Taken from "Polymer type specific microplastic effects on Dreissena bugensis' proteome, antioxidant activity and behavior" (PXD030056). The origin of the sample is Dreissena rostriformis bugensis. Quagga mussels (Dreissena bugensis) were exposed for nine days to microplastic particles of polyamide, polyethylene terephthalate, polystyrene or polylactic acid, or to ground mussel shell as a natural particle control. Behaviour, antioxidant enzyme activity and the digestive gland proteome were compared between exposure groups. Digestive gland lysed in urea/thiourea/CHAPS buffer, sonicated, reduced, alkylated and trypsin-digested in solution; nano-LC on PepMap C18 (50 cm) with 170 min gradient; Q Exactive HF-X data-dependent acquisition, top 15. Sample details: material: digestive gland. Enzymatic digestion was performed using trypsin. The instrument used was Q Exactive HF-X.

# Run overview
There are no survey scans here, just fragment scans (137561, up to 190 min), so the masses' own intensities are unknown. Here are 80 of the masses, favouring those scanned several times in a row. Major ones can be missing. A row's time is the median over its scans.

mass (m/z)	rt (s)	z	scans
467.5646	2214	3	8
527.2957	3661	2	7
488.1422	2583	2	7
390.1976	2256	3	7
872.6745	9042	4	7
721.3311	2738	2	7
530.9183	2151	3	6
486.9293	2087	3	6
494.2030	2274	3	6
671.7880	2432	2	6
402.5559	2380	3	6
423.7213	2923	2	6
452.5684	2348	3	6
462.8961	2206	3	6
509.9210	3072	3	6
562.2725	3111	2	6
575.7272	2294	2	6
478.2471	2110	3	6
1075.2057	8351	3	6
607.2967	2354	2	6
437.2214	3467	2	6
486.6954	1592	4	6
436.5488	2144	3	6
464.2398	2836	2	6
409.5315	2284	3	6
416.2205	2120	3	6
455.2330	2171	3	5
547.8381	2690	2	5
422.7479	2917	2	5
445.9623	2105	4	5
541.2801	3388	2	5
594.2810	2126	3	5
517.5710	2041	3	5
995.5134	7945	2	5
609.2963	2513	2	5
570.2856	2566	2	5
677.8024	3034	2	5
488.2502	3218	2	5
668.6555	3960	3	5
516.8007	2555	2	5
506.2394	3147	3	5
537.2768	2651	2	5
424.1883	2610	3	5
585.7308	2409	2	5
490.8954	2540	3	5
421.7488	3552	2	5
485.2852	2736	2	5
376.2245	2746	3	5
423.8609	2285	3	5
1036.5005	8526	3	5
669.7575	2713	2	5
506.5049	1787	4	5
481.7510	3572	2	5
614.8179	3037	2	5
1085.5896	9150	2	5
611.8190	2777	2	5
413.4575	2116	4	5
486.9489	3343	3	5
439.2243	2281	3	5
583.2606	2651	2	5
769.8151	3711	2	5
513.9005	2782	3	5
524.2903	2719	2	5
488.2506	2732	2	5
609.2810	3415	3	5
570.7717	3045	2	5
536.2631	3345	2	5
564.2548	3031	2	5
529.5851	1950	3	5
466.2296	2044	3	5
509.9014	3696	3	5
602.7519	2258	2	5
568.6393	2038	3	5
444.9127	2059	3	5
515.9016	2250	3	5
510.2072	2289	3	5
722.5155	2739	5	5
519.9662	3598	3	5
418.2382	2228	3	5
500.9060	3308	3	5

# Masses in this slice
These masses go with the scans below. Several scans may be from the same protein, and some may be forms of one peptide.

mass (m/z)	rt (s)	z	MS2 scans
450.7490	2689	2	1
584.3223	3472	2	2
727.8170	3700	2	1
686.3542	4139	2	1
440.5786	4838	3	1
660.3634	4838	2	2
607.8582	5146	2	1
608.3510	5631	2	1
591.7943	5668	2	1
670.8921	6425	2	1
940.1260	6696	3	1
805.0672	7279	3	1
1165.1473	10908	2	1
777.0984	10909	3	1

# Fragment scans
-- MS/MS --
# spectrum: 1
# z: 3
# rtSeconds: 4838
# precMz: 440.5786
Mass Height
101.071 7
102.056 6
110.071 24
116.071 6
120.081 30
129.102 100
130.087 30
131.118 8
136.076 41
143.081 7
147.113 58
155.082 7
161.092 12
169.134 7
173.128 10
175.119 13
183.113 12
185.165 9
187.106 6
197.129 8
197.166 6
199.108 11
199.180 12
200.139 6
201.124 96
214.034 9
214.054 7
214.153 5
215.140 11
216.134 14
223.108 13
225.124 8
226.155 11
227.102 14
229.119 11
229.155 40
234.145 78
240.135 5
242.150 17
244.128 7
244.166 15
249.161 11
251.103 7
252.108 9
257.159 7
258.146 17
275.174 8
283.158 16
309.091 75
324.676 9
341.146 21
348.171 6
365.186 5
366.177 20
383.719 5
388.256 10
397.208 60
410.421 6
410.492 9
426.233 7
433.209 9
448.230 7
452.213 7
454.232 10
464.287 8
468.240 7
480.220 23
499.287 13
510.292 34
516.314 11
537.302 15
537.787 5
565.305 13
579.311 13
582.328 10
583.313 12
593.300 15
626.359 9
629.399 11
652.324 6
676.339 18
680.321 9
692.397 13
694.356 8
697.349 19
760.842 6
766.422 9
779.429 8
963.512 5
Interpretation: DLKPENLLYSK
Assignment confidence: 99%
Next best: none close
From: non-specific serine/threonine protein kinase (DPMN_005434, A0A9D4MQ90, Dreissena polymorpha)
Labelled peaks:
147.113  y(1)
234.145  y(2)
397.208  y(3)
199.108  y(3)^2
510.292  y(4)
963.512  y(8)
229.119  b(2)
583.313  b(5)
697.349  b(6)
129.102  y(1)-H2O
130.087  y(1)-NH3
216.134  y(2)-H2O
537.302  y(9)-H2O^2
680.321  b(6)-NH3
201.124  a(2)
341.146  internal PEN
454.232  internal PENL
102.056  imm. E
136.076  imm. Y

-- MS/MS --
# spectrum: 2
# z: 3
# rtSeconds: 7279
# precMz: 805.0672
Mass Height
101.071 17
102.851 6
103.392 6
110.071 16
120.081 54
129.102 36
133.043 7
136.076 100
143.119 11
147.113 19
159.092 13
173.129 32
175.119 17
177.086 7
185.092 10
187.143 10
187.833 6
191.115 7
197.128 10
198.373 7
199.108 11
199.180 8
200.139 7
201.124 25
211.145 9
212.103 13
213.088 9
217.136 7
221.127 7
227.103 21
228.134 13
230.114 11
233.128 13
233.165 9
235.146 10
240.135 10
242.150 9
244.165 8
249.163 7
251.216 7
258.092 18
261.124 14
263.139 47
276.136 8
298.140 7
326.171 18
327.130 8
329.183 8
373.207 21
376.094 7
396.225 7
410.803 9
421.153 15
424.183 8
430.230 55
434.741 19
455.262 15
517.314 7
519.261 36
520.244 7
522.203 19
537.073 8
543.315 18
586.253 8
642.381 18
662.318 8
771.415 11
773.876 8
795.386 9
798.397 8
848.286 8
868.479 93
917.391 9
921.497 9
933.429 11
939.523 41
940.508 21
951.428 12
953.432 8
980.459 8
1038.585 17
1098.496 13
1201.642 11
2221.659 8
Interpretation: SLQTPC[+57.0215]YTPYYVAPEVLGPEK selected as M+1
Assignment confidence: 99%
Next best: none close
From: non-specific serine/threonine protein kinase (DPMN_005434, A0A9D4MQ90, Dreissena polymorpha)
Labelled peaks:
147.113  y(1)
373.207  y(3)
543.315  y(5)
642.381  y(6)
771.415  y(7)
868.479  y(8)
434.741  y(8)^2
939.523  y(9)
1038.585  y(10)
1201.642  y(11)
201.124  b(2)
329.183  b(3)
430.230  b(4)
951.428  b(8)
129.102  y(1)-H2O
921.497  y(9)-H2O
933.429  b(8)-H2O
173.129  a(2)
298.140  internal APE
326.171  internal PEV
421.153  internal PC[+57.0215]Y
522.203  internal TPC[+57.0215]Y
101.071  imm. Q
133.043  imm. C(cam)
136.076  imm. Y

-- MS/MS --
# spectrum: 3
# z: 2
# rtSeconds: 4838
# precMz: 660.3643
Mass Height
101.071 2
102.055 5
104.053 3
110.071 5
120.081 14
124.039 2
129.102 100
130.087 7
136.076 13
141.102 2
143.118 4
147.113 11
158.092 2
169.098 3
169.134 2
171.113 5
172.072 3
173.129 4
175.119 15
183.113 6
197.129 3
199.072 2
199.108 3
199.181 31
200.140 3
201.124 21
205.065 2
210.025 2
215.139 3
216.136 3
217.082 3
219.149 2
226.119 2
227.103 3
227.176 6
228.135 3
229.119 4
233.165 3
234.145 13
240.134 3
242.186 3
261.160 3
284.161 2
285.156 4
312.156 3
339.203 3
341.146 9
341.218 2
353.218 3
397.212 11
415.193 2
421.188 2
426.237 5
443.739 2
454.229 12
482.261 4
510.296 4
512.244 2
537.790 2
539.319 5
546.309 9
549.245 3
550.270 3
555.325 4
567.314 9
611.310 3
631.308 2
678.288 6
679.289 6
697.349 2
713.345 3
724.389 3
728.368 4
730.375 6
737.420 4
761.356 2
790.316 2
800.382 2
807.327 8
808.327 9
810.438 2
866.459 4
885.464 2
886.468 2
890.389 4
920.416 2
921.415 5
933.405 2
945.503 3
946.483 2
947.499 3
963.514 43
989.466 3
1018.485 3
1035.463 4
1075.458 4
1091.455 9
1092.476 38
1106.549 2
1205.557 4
The same neutral mass as scan 1, at another charge and at about the same time. Recurring here: that scan's b(2), b(6), y(1), y(2), y(3), y(4) and y(8).
Interpretation: DLKPENLLYSK
Assignment confidence: 99%
Next best: none close
From: non-specific serine/threonine protein kinase (DPMN_005434, A0A9D4MQ90, Dreissena polymorpha)
Labelled peaks:
147.113  y(1)
234.145  y(2)
397.212  y(3)
510.296  y(4)
737.420  y(6)
866.459  y(7)
963.514  y(8)
482.261  y(8)^2
546.309  y(9)^2
229.119  b(2)
697.349  b(6)
810.438  b(7)
129.102  y(1)-H2O
130.087  y(1)-NH3
216.136  y(2)-H2O
945.503  y(8)-H2O
946.483  y(8)-NH3
537.790  y(9)-NH3^2
339.203  b(3)-H2O
201.124  a(2)
341.146  internal PEN
341.218  internal NLL
454.229  internal PENL
567.314  internal PENLL
730.375  internal PENLLY
102.055  imm. E
136.076  imm. Y
Likely co-fragmented peptide: LIGNLEEQMDR [z=2] - y(1) 175.119, b(2) 227.176, y(3) 421.188, y(4) 549.245, y(5) 678.288, y(6) 807.327, y(7) 920.416

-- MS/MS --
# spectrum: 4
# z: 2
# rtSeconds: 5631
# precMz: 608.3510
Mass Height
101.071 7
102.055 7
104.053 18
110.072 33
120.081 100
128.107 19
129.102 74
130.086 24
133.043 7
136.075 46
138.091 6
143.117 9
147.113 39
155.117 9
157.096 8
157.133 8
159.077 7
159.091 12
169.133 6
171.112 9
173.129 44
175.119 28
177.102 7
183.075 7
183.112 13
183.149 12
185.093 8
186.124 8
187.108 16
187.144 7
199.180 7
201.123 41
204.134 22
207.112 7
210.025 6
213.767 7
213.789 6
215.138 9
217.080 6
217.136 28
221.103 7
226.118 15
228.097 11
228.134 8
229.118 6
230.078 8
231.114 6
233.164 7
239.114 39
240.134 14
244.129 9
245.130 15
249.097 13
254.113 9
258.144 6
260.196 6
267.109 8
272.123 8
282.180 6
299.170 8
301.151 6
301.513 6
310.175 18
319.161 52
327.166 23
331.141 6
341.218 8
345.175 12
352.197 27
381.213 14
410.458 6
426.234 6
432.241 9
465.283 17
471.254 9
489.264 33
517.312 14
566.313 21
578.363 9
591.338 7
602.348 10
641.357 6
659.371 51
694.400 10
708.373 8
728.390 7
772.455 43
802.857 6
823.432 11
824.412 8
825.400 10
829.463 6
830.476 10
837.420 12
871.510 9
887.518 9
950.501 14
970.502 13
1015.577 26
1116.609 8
Interpretation: VTGSVLGLGIN[+0.9840]GK
Assignment confidence: 99%
Next best: none close
From: non-specific serine/threonine protein kinase (DPMN_005434, A0A9D4MQ90, Dreissena polymorpha)
Labelled peaks:
147.113  y(1)
204.134  y(2)
319.161  y(3)
432.241  y(4)
489.264  y(5)
602.348  y(6)
659.371  y(7)
772.455  y(8)
871.510  y(9)
1015.577  y(11)
1116.609  y(12)
201.123  b(2)
258.144  b(3)
345.175  b(4)
129.102  y(1)-H2O
130.086  y(1)-NH3
186.124  y(2)-H2O
187.108  y(2)-NH3
301.151  y(3)-H2O
183.112  b(2)-H2O
240.134  b(3)-H2O
327.166  b(4)-H2O
426.234  b(5)-H2O
173.129  a(2)
226.118  internal GSV-H2O
228.134  internal GLG
244.129  internal GSV
341.218  internal LGLG

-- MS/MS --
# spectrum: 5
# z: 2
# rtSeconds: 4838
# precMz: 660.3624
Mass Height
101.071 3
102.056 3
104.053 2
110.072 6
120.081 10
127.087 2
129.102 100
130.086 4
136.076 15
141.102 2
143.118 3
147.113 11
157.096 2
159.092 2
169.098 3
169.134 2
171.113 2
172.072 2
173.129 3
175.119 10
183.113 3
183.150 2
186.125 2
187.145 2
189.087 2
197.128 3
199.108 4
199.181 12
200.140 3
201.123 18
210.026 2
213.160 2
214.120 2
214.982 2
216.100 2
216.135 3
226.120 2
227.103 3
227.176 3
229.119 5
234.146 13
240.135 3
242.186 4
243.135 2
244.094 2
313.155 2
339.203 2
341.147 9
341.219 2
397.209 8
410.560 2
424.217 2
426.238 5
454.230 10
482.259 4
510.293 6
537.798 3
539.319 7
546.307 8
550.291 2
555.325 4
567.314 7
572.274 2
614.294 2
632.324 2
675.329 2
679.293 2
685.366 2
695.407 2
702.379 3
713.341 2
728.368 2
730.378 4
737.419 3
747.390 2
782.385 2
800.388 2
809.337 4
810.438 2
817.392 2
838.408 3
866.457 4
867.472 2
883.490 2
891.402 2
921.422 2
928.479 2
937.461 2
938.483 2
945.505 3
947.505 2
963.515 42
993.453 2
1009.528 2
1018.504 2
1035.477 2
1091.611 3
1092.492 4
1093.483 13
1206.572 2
Same neutral mass as scan 1, at another charge and at about the same time. Recurring here: scan 1's b(2), y(1), y(2), y(3), y(4) and y(8).
Interpretation: DLKPENLLYSK
Assignment confidence: 99%
Next best: none close
From: non-specific serine/threonine protein kinase (DPMN_005434, A0A9D4MQ90, Dreissena polymorpha)
Labelled peaks:
147.113  y(1)
234.146  y(2)
397.209  y(3)
510.293  y(4)
737.419  y(6)
866.457  y(7)
963.515  y(8)
482.259  y(8)^2
1091.611  y(9)
546.307  y(9)^2
229.119  b(2)
810.438  b(7)
129.102  y(1)-H2O
130.086  y(1)-NH3
216.135  y(2)-H2O
945.505  y(8)-H2O
537.798  y(9)-NH3^2
339.203  b(3)-H2O
201.123  a(2)
341.147  internal PEN
341.219  internal NLL
454.230  internal PENL
567.314  internal PENLL
730.378  internal PENLLY
102.056  imm. E
136.076  imm. Y

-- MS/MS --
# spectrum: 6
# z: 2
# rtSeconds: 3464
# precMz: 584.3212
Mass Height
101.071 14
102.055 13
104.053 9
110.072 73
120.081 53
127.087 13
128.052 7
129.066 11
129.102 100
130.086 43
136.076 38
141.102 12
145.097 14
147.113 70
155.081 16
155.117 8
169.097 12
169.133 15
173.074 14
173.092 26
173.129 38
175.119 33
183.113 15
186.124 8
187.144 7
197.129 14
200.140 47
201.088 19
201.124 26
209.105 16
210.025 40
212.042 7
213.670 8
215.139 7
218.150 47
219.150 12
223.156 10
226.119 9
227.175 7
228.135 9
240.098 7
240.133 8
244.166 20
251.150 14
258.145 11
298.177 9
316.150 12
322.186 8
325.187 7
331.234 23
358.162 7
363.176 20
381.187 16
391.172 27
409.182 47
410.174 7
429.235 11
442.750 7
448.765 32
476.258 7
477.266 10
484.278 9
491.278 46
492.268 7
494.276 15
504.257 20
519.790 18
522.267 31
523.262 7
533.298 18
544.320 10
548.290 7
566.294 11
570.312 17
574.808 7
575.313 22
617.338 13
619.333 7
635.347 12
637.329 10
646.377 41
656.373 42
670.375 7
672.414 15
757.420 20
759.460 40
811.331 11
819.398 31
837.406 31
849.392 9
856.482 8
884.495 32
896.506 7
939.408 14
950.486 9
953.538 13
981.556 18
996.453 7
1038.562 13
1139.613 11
Interpretation: EAAHIISDIAK
Assignment confidence: 99%
Next best: none close
From: non-specific serine/threonine protein kinase (DPMN_005434, A0A9D4MQ90, Dreissena polymorpha)
Labelled peaks:
147.113  y(1)
218.150  y(2)
331.234  y(3)
533.298  y(5)
646.377  y(6)
759.460  y(7)
896.506  y(8)
448.765  y(8)^2
484.278  y(9)^2
201.088  b(2)
409.182  b(4)
522.267  b(5)
635.347  b(6)
837.406  b(8)
950.486  b(9)
129.102  y(1)-H2O
130.086  y(1)-NH3
200.140  y(2)-H2O
201.124  y(2)-NH3
429.235  y(4)-NH3
258.145  y(5)-H2O^2
391.172  b(4)-H2O
504.257  b(5)-H2O
617.338  b(6)-H2O
819.398  b(8)-H2O
102.055  a(1)
173.092  a(2)
381.187  a(4)
575.313  prec-H2O^2
316.150  internal ISD
322.186  internal AHI
110.072  imm. H

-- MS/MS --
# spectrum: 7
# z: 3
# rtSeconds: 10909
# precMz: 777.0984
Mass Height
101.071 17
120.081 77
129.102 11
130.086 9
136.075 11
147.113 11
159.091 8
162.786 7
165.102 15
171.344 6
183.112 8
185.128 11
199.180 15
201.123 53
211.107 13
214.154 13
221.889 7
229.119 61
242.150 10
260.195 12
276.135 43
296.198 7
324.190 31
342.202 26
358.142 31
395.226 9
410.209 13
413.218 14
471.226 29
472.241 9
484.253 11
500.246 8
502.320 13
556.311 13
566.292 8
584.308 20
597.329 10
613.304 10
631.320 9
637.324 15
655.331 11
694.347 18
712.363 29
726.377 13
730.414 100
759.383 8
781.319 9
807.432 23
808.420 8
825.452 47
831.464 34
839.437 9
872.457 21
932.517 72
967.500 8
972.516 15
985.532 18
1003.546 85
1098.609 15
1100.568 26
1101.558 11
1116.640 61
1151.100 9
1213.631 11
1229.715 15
Interpretation: no peptide assigned

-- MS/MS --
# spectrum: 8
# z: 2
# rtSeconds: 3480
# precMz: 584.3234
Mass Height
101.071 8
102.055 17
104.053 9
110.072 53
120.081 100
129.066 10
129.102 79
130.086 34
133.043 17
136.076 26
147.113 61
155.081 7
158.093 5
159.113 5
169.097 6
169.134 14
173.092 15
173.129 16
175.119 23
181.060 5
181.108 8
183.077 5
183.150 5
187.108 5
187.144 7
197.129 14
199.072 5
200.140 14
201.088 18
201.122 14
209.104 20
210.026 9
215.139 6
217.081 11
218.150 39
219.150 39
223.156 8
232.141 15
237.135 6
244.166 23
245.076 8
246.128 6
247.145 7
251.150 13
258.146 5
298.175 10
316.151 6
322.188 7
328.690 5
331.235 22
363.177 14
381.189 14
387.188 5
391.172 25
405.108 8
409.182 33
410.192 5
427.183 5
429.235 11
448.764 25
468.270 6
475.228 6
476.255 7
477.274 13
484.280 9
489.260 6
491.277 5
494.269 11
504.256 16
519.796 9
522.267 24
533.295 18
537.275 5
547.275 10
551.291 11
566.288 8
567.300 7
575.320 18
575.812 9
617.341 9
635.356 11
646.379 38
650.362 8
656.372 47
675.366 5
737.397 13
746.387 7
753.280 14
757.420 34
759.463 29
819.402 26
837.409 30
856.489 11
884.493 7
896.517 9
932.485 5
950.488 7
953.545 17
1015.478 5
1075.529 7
Same precursor as scan 6 and at about the same time. The peaks in common include scan 6's y(2), y(3), y(5), y(6), y(7), y(8), y(8)^2 and y(9)^2.
Interpretation: EAAHIISDIAK
Assignment confidence: 99%
Next best: none close
From: non-specific serine/threonine protein kinase (DPMN_005434, A0A9D4MQ90, Dreissena polymorpha)
Labelled peaks:
147.113  y(1)
218.150  y(2)
331.235  y(3)
533.295  y(5)
646.379  y(6)
759.463  y(7)
896.517  y(8)
448.764  y(8)^2
484.280  y(9)^2
519.796  y(10)^2
201.088  b(2)
409.182  b(4)
522.267  b(5)
635.356  b(6)
837.409  b(8)
950.488  b(9)
129.102  y(1)-H2O
130.086  y(1)-NH3
200.140  y(2)-H2O
201.122  y(2)-NH3
429.235  y(4)-NH3
258.146  y(5)-H2O^2
183.077  b(2)-H2O
391.172  b(4)-H2O
504.256  b(5)-H2O
617.341  b(6)-H2O
819.402  b(8)-H2O
932.485  b(9)-H2O
102.055  a(1)
173.092  a(2)
381.189  a(4)
494.269  a(5)
575.320  prec-H2O^2
575.812  prec-NH3^2
181.108  internal AH-CO
209.104  internal AH
223.156  internal HI-CO
251.150  internal HI
316.151  internal ISD
322.188  internal AHI
387.188  internal SDIA
110.072  imm. H

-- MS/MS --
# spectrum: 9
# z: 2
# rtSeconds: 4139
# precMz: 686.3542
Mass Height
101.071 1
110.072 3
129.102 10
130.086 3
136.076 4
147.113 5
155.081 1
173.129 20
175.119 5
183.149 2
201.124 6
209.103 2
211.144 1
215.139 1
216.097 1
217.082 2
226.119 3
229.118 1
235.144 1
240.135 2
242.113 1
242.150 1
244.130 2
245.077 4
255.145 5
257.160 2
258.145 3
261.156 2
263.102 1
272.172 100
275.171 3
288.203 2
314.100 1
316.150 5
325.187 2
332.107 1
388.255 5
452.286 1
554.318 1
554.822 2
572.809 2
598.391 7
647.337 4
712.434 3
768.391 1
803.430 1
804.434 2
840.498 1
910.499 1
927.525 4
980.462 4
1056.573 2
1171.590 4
Interpretation: SLDESQNPILQK
Assignment confidence: 90%
Next best: none close
From: non-specific serine/threonine protein kinase (DPMN_005434, A0A9D4MQ90, Dreissena polymorpha)
Labelled peaks:
147.113  y(1)
275.171  y(2)
388.255  y(3)
598.391  y(5)
712.434  y(6)
840.498  y(7)
927.525  y(8)
1056.573  y(9)
1171.590  y(10)
201.124  b(2)
316.150  b(3)
129.102  y(1)-H2O
130.086  y(1)-NH3
257.160  y(2)-H2O
258.145  y(2)-NH3
910.499  y(8)-NH3
173.129  a(2)
314.100  internal DES-H2O
325.187  internal NPI
332.107  internal DES
452.286  internal PILQ
101.071  imm. Q

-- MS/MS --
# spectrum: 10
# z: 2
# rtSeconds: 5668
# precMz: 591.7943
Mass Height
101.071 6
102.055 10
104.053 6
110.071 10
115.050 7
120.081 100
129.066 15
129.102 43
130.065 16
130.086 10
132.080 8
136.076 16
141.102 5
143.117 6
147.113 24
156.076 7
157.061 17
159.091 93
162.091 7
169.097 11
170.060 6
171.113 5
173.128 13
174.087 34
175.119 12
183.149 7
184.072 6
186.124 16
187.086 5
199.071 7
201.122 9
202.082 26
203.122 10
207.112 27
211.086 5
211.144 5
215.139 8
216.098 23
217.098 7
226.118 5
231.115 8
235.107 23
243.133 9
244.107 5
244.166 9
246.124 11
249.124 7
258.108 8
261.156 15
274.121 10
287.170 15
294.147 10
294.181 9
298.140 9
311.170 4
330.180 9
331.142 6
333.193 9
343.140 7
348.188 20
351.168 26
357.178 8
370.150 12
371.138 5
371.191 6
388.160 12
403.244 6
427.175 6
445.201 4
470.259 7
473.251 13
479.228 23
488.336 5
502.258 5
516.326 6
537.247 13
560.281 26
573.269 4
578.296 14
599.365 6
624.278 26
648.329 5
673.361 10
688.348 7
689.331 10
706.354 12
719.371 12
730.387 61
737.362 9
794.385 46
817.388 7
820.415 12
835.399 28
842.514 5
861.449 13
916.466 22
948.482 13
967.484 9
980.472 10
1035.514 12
Interpretation: FSIEQVMSNK
Assignment confidence: 99%
Next best: none close
From: non-specific serine/threonine protein kinase (DPMN_005434, A0A9D4MQ90, Dreissena polymorpha)
Labelled peaks:
147.113  y(1)
261.156  y(2)
479.228  y(4)
578.296  y(5)
706.354  y(6)
948.482  y(8)
1035.514  y(9)
235.107  b(2)
348.188  b(3)
835.399  b(7)
129.102  y(1)-H2O
130.086  y(1)-NH3
560.281  y(5)-H2O
688.348  y(6)-H2O
689.331  y(6)-NH3
217.098  b(2)-H2O
330.180  b(3)-H2O
817.388  b(7)-H2O
207.112  a(2)
357.178  internal EQV
371.191  internal IEQ
470.259  internal IEQV
101.071  imm. Q
102.055  imm. E
104.053  imm. M
120.081  imm. F
Likely co-fragmented peptide: NSWGLSWGM[+15.9949]K [z=2] - b(2) 202.082, y(2) 294.147, y(3) 351.168, b(3) 388.160, y(4) 537.247, y(5) 624.278, y(6) 737.362, y(7) 794.385, y(8) 980.472

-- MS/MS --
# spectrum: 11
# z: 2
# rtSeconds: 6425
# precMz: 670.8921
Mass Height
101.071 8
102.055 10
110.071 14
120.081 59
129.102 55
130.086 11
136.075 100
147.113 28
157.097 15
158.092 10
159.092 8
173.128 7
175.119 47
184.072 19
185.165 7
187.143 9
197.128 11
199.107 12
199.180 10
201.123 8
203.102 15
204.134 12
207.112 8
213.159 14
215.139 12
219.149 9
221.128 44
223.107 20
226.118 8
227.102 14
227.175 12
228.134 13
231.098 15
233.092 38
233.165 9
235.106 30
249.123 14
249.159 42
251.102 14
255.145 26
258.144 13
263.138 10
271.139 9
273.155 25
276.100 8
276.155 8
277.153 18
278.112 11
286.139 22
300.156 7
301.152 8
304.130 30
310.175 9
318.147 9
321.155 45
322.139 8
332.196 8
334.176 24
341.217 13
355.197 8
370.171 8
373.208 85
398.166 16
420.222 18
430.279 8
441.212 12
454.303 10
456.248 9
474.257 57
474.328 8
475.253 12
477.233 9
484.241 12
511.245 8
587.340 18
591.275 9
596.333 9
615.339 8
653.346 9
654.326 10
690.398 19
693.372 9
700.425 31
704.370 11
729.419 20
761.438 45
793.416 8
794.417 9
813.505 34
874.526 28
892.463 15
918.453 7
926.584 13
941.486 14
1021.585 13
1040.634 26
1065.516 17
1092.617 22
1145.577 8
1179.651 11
Interpretation: GSGVNLLLITPEK
Assignment confidence: 99%
Next best: none close
From: Mitochondrial glutamate carrier 2 (DPMN_044388, A0A9D4D5R0, Dreissena polymorpha)
Labelled peaks:
147.113  y(1)
276.155  y(2)
373.208  y(3)
474.257  y(4)
587.340  y(5)
700.425  y(6)
813.505  y(7)
926.584  y(8)
1040.634  y(9)
301.152  b(4)
129.102  y(1)-H2O
130.086  y(1)-NH3
258.144  y(2)-H2O
355.197  y(3)-H2O
456.248  y(4)-H2O
184.072  b(3)-H2O
398.166  b(5)-NH3
273.155  a(4)
271.139  internal GVN
341.217  internal NLL
454.303  internal NLLL
102.055  imm. E
Likely co-fragmented peptide: YSAFLASETLIK [z=2] - b(2) 251.102, b(3) 322.139, y(4) 474.328, y(7) 761.438, y(8) 874.526

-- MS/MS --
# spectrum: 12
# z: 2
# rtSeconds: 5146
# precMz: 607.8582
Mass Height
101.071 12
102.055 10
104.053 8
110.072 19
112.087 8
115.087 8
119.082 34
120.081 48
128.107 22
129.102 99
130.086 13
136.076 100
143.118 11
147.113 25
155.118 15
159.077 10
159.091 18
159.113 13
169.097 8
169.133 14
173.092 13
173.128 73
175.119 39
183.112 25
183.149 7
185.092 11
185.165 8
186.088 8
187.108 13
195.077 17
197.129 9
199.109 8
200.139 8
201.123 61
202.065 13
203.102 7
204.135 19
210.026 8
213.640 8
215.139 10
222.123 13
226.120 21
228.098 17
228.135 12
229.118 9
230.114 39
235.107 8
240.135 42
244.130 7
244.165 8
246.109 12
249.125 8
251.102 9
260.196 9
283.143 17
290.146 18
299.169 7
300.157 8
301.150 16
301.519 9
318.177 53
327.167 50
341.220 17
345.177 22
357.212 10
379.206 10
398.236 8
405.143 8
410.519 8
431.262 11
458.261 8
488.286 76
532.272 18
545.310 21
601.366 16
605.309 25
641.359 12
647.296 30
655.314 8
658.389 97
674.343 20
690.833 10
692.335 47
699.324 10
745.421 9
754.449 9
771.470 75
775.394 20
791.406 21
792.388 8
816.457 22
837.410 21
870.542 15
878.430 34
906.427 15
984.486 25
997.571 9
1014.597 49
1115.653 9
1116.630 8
Compared with scan 4, this peptide measures about 0.99 Da lighter. Recurring here: that scan's b(2), b(4), y(1) and y(2). Moved by the same mass: scan 4's y(3) to 318.177, y(4) to 431.262, y(5) to 488.286, y(6) to 601.366, y(7) to 658.389.
Interpretation: VTGSVLGLGINGK
Assignment confidence: 99%
Next best: none close
From: non-specific serine/threonine protein kinase (DPMN_005434, A0A9D4MQ90, Dreissena polymorpha)
Labelled peaks:
147.113  y(1)
204.135  y(2)
318.177  y(3)
431.262  y(4)
488.286  y(5)
601.366  y(6)
658.389  y(7)
771.470  y(8)
870.542  y(9)
1014.597  y(11)
1115.653  y(12)
201.123  b(2)
345.177  b(4)
129.102  y(1)-H2O
130.086  y(1)-NH3
187.108  y(2)-NH3
301.150  y(3)-NH3
641.359  y(7)-NH3
754.449  y(8)-NH3
997.571  y(11)-NH3
183.112  b(2)-H2O
240.135  b(3)-H2O
327.167  b(4)-H2O
173.128  a(2)
226.120  internal GSV-H2O
228.098  internal TGS-H2O
228.135  internal GLG
244.130  internal GSV
246.109  internal TGS
341.220  internal LGLG
357.212  internal GSVL

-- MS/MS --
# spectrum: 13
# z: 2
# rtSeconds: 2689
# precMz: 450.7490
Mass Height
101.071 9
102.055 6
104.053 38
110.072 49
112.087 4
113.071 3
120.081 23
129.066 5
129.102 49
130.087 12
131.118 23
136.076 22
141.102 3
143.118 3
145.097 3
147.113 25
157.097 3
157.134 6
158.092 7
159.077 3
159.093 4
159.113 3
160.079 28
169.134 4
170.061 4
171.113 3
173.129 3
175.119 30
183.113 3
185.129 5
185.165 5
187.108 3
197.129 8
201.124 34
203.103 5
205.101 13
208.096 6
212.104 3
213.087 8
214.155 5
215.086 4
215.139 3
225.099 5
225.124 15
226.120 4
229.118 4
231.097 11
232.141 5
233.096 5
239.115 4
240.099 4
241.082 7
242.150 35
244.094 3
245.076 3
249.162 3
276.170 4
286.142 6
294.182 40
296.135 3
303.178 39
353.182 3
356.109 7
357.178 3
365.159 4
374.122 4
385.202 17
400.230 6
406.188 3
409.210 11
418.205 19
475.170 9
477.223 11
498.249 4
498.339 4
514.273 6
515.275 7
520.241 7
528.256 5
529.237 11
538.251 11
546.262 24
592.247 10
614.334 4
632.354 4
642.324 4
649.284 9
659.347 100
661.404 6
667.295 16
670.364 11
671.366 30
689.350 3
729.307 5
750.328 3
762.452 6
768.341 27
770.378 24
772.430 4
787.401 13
Interpretation: IQLQDAGR
Assignment confidence: 99%
Next best: none close
From: Mitochondrial glutamate carrier 2 (DPMN_044388, A0A9D4D5R0, Dreissena polymorpha)
Labelled peaks:
175.119  y(1)
232.141  y(2)
303.178  y(3)
418.205  y(4)
546.262  y(5)
659.347  y(6)
787.401  y(7)
242.150  b(2)
158.092  y(1)-NH3
528.256  y(5)-H2O
529.237  y(5)-NH3
642.324  y(6)-NH3
770.378  y(7)-NH3
385.202  y(7)-H2O^2
225.124  b(2)-NH3
214.155  a(2)
244.094  internal DAG
357.178  internal LQD
101.071  imm. Q
112.087  imm. R-NH3

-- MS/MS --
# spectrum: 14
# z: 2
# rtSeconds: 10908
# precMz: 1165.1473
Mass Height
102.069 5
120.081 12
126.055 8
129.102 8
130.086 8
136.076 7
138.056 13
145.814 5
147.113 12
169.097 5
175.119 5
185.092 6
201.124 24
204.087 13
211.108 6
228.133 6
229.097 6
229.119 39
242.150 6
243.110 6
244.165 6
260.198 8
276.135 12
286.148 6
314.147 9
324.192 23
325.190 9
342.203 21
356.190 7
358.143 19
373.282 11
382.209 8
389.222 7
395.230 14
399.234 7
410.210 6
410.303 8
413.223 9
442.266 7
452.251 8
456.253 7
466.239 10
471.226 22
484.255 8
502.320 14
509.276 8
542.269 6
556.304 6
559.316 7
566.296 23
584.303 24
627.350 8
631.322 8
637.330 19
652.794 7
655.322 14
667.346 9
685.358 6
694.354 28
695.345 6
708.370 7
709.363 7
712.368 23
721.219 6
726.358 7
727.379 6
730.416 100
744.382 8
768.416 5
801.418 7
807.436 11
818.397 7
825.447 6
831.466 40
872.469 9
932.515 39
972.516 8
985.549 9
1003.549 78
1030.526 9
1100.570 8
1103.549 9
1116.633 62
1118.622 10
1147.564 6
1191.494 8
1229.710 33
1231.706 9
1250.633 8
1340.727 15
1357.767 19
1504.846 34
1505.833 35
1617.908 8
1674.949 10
Interpretation: none found

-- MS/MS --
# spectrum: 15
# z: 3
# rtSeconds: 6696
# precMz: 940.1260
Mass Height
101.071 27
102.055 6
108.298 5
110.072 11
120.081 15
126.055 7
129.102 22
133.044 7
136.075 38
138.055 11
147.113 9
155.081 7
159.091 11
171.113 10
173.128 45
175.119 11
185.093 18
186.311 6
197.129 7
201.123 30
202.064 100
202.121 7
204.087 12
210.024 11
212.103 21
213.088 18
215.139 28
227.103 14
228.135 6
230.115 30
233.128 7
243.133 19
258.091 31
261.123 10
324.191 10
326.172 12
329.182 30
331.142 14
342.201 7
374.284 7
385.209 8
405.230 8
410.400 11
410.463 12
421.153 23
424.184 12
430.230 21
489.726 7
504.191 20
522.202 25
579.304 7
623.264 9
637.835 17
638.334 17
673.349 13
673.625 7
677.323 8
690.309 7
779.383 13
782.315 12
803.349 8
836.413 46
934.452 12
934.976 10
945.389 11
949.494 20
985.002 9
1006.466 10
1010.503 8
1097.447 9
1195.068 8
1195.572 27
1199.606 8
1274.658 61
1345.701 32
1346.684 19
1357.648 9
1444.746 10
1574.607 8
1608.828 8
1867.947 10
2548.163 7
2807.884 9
Interpretation: SLQTPC[+57.0215]YTPYYVAPEVLGPEKYDK
Assignment confidence: 99%
Next best: none close
From: non-specific serine/threonine protein kinase (DPMN_005434, A0A9D4MQ90, Dreissena polymorpha)
Labelled peaks:
147.113  y(1)
779.383  y(6)
836.413  y(7)
949.494  y(8)
1274.658  y(11)
637.835  y(11)^2
1345.701  y(12)
673.349  y(12)^2
1444.746  y(13)
1867.947  y(16)
985.002  y(17)^2
1195.068  y(20)^2
201.123  b(2)
329.182  b(3)
430.230  b(4)
129.102  y(1)-H2O
1357.648  y(23)-NH3^2
173.128  a(2)
934.452  prec-NH3^3
324.191  internal EVL-H2O
326.172  internal PEV
342.201  internal EVL
421.153  internal PC[+57.0215]Y
424.184  internal PYY
522.202  internal TPC[+57.0215]Y
782.315  internal PC[+57.0215]YTPY
101.071  imm. Q
102.055  imm. E
133.044  imm. C(cam)
136.075  imm. Y
638.334  y(11)^2 13C

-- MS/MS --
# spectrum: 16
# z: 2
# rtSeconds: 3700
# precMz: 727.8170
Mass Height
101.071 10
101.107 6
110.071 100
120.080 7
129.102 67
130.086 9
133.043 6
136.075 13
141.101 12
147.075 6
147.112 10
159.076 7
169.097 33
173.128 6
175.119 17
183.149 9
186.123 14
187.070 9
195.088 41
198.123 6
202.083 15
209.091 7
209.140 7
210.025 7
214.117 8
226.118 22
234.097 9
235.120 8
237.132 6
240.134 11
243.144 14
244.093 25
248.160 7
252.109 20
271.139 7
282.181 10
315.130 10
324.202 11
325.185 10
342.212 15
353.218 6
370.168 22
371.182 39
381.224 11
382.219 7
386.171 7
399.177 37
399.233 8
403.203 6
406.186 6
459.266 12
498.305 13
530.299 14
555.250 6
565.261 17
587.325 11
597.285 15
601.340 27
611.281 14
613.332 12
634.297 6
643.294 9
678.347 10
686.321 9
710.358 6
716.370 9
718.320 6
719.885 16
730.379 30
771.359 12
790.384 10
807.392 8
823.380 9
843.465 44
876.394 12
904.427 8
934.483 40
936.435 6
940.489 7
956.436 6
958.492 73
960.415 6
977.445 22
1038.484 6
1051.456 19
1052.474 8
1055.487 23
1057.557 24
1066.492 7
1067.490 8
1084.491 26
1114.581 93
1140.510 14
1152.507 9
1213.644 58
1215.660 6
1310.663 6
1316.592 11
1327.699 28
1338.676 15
Interpretation: SNTTDEELGEMTK
Assignment confidence: 90%
Next best: none close
From: Uncharacterized protein (DPMN_146423, A0A9D4J2B9, Dreissena polymorpha)
Labelled peaks:
147.112  y(1)
248.160  y(2)
565.261  y(5)
678.347  y(6)
807.392  y(7)
936.435  y(8)
1051.456  y(9)
1152.507  y(10)
202.083  b(2)
129.102  y(1)-H2O
130.086  y(1)-NH3
386.171  b(4)-H2O
101.107  imm. K

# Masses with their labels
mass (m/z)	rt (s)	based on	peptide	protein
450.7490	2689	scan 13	IQLQDAGR	Mitochondrial glutamate carrier 2 (A0A9D4D5R0)
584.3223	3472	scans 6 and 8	EAAHIISDIAK	non-specific serine/threonine protein kinase (A0A9D4MQ90)
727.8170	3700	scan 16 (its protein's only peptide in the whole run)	SNTTDEELGEMTK	Uncharacterized protein (A0A9D4J2B9) (rests on one peptide)
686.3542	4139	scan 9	SLDESQNPILQK	non-specific serine/threonine protein kinase (A0A9D4MQ90)
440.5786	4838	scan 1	DLKPENLLYSK	non-specific serine/threonine protein kinase (A0A9D4MQ90)
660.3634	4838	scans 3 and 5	DLKPENLLYSK	non-specific serine/threonine protein kinase (A0A9D4MQ90)
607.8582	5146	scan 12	VTGSVLGLGINGK	non-specific serine/threonine protein kinase (A0A9D4MQ90)
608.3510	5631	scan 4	VTGSVLGLGIN[+0.9840]GK	non-specific serine/threonine protein kinase (A0A9D4MQ90)
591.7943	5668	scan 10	FSIEQVMSNK	non-specific serine/threonine protein kinase (A0A9D4MQ90)
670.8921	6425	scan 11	GSGVNLLLITPEK	Mitochondrial glutamate carrier 2 (A0A9D4D5R0)
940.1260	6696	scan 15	SLQTPC[+57.0215]YTPYYVAPEVLGPEKYDK	non-specific serine/threonine protein kinase (A0A9D4MQ90)
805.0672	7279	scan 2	SLQTPC[+57.0215]YTPYYVAPEVLGPEK selected as M+1	non-specific serine/threonine protein kinase (A0A9D4MQ90)
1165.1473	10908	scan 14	not assigned	-
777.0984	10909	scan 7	not assigned	-

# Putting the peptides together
- Scans 1, 2, 3, 4, 5, 6, 8, 9, 10, 12 and 15: 7 peptides of non-specific serine/threonine protein kinase (DPMN_005434, A0A9D4MQ90, Dreissena polymorpha). These scans cover residues 26-38, 123-133, 147-157, 180-203, 275-284 and 335-346 of its 367 residues.
- Scans 11 and 13: 2 peptides of Mitochondrial glutamate carrier 2 (DPMN_044388, A0A9D4D5R0, Dreissena polymorpha). These scans cover residues 70-82 and 131-138 of its 313 residues.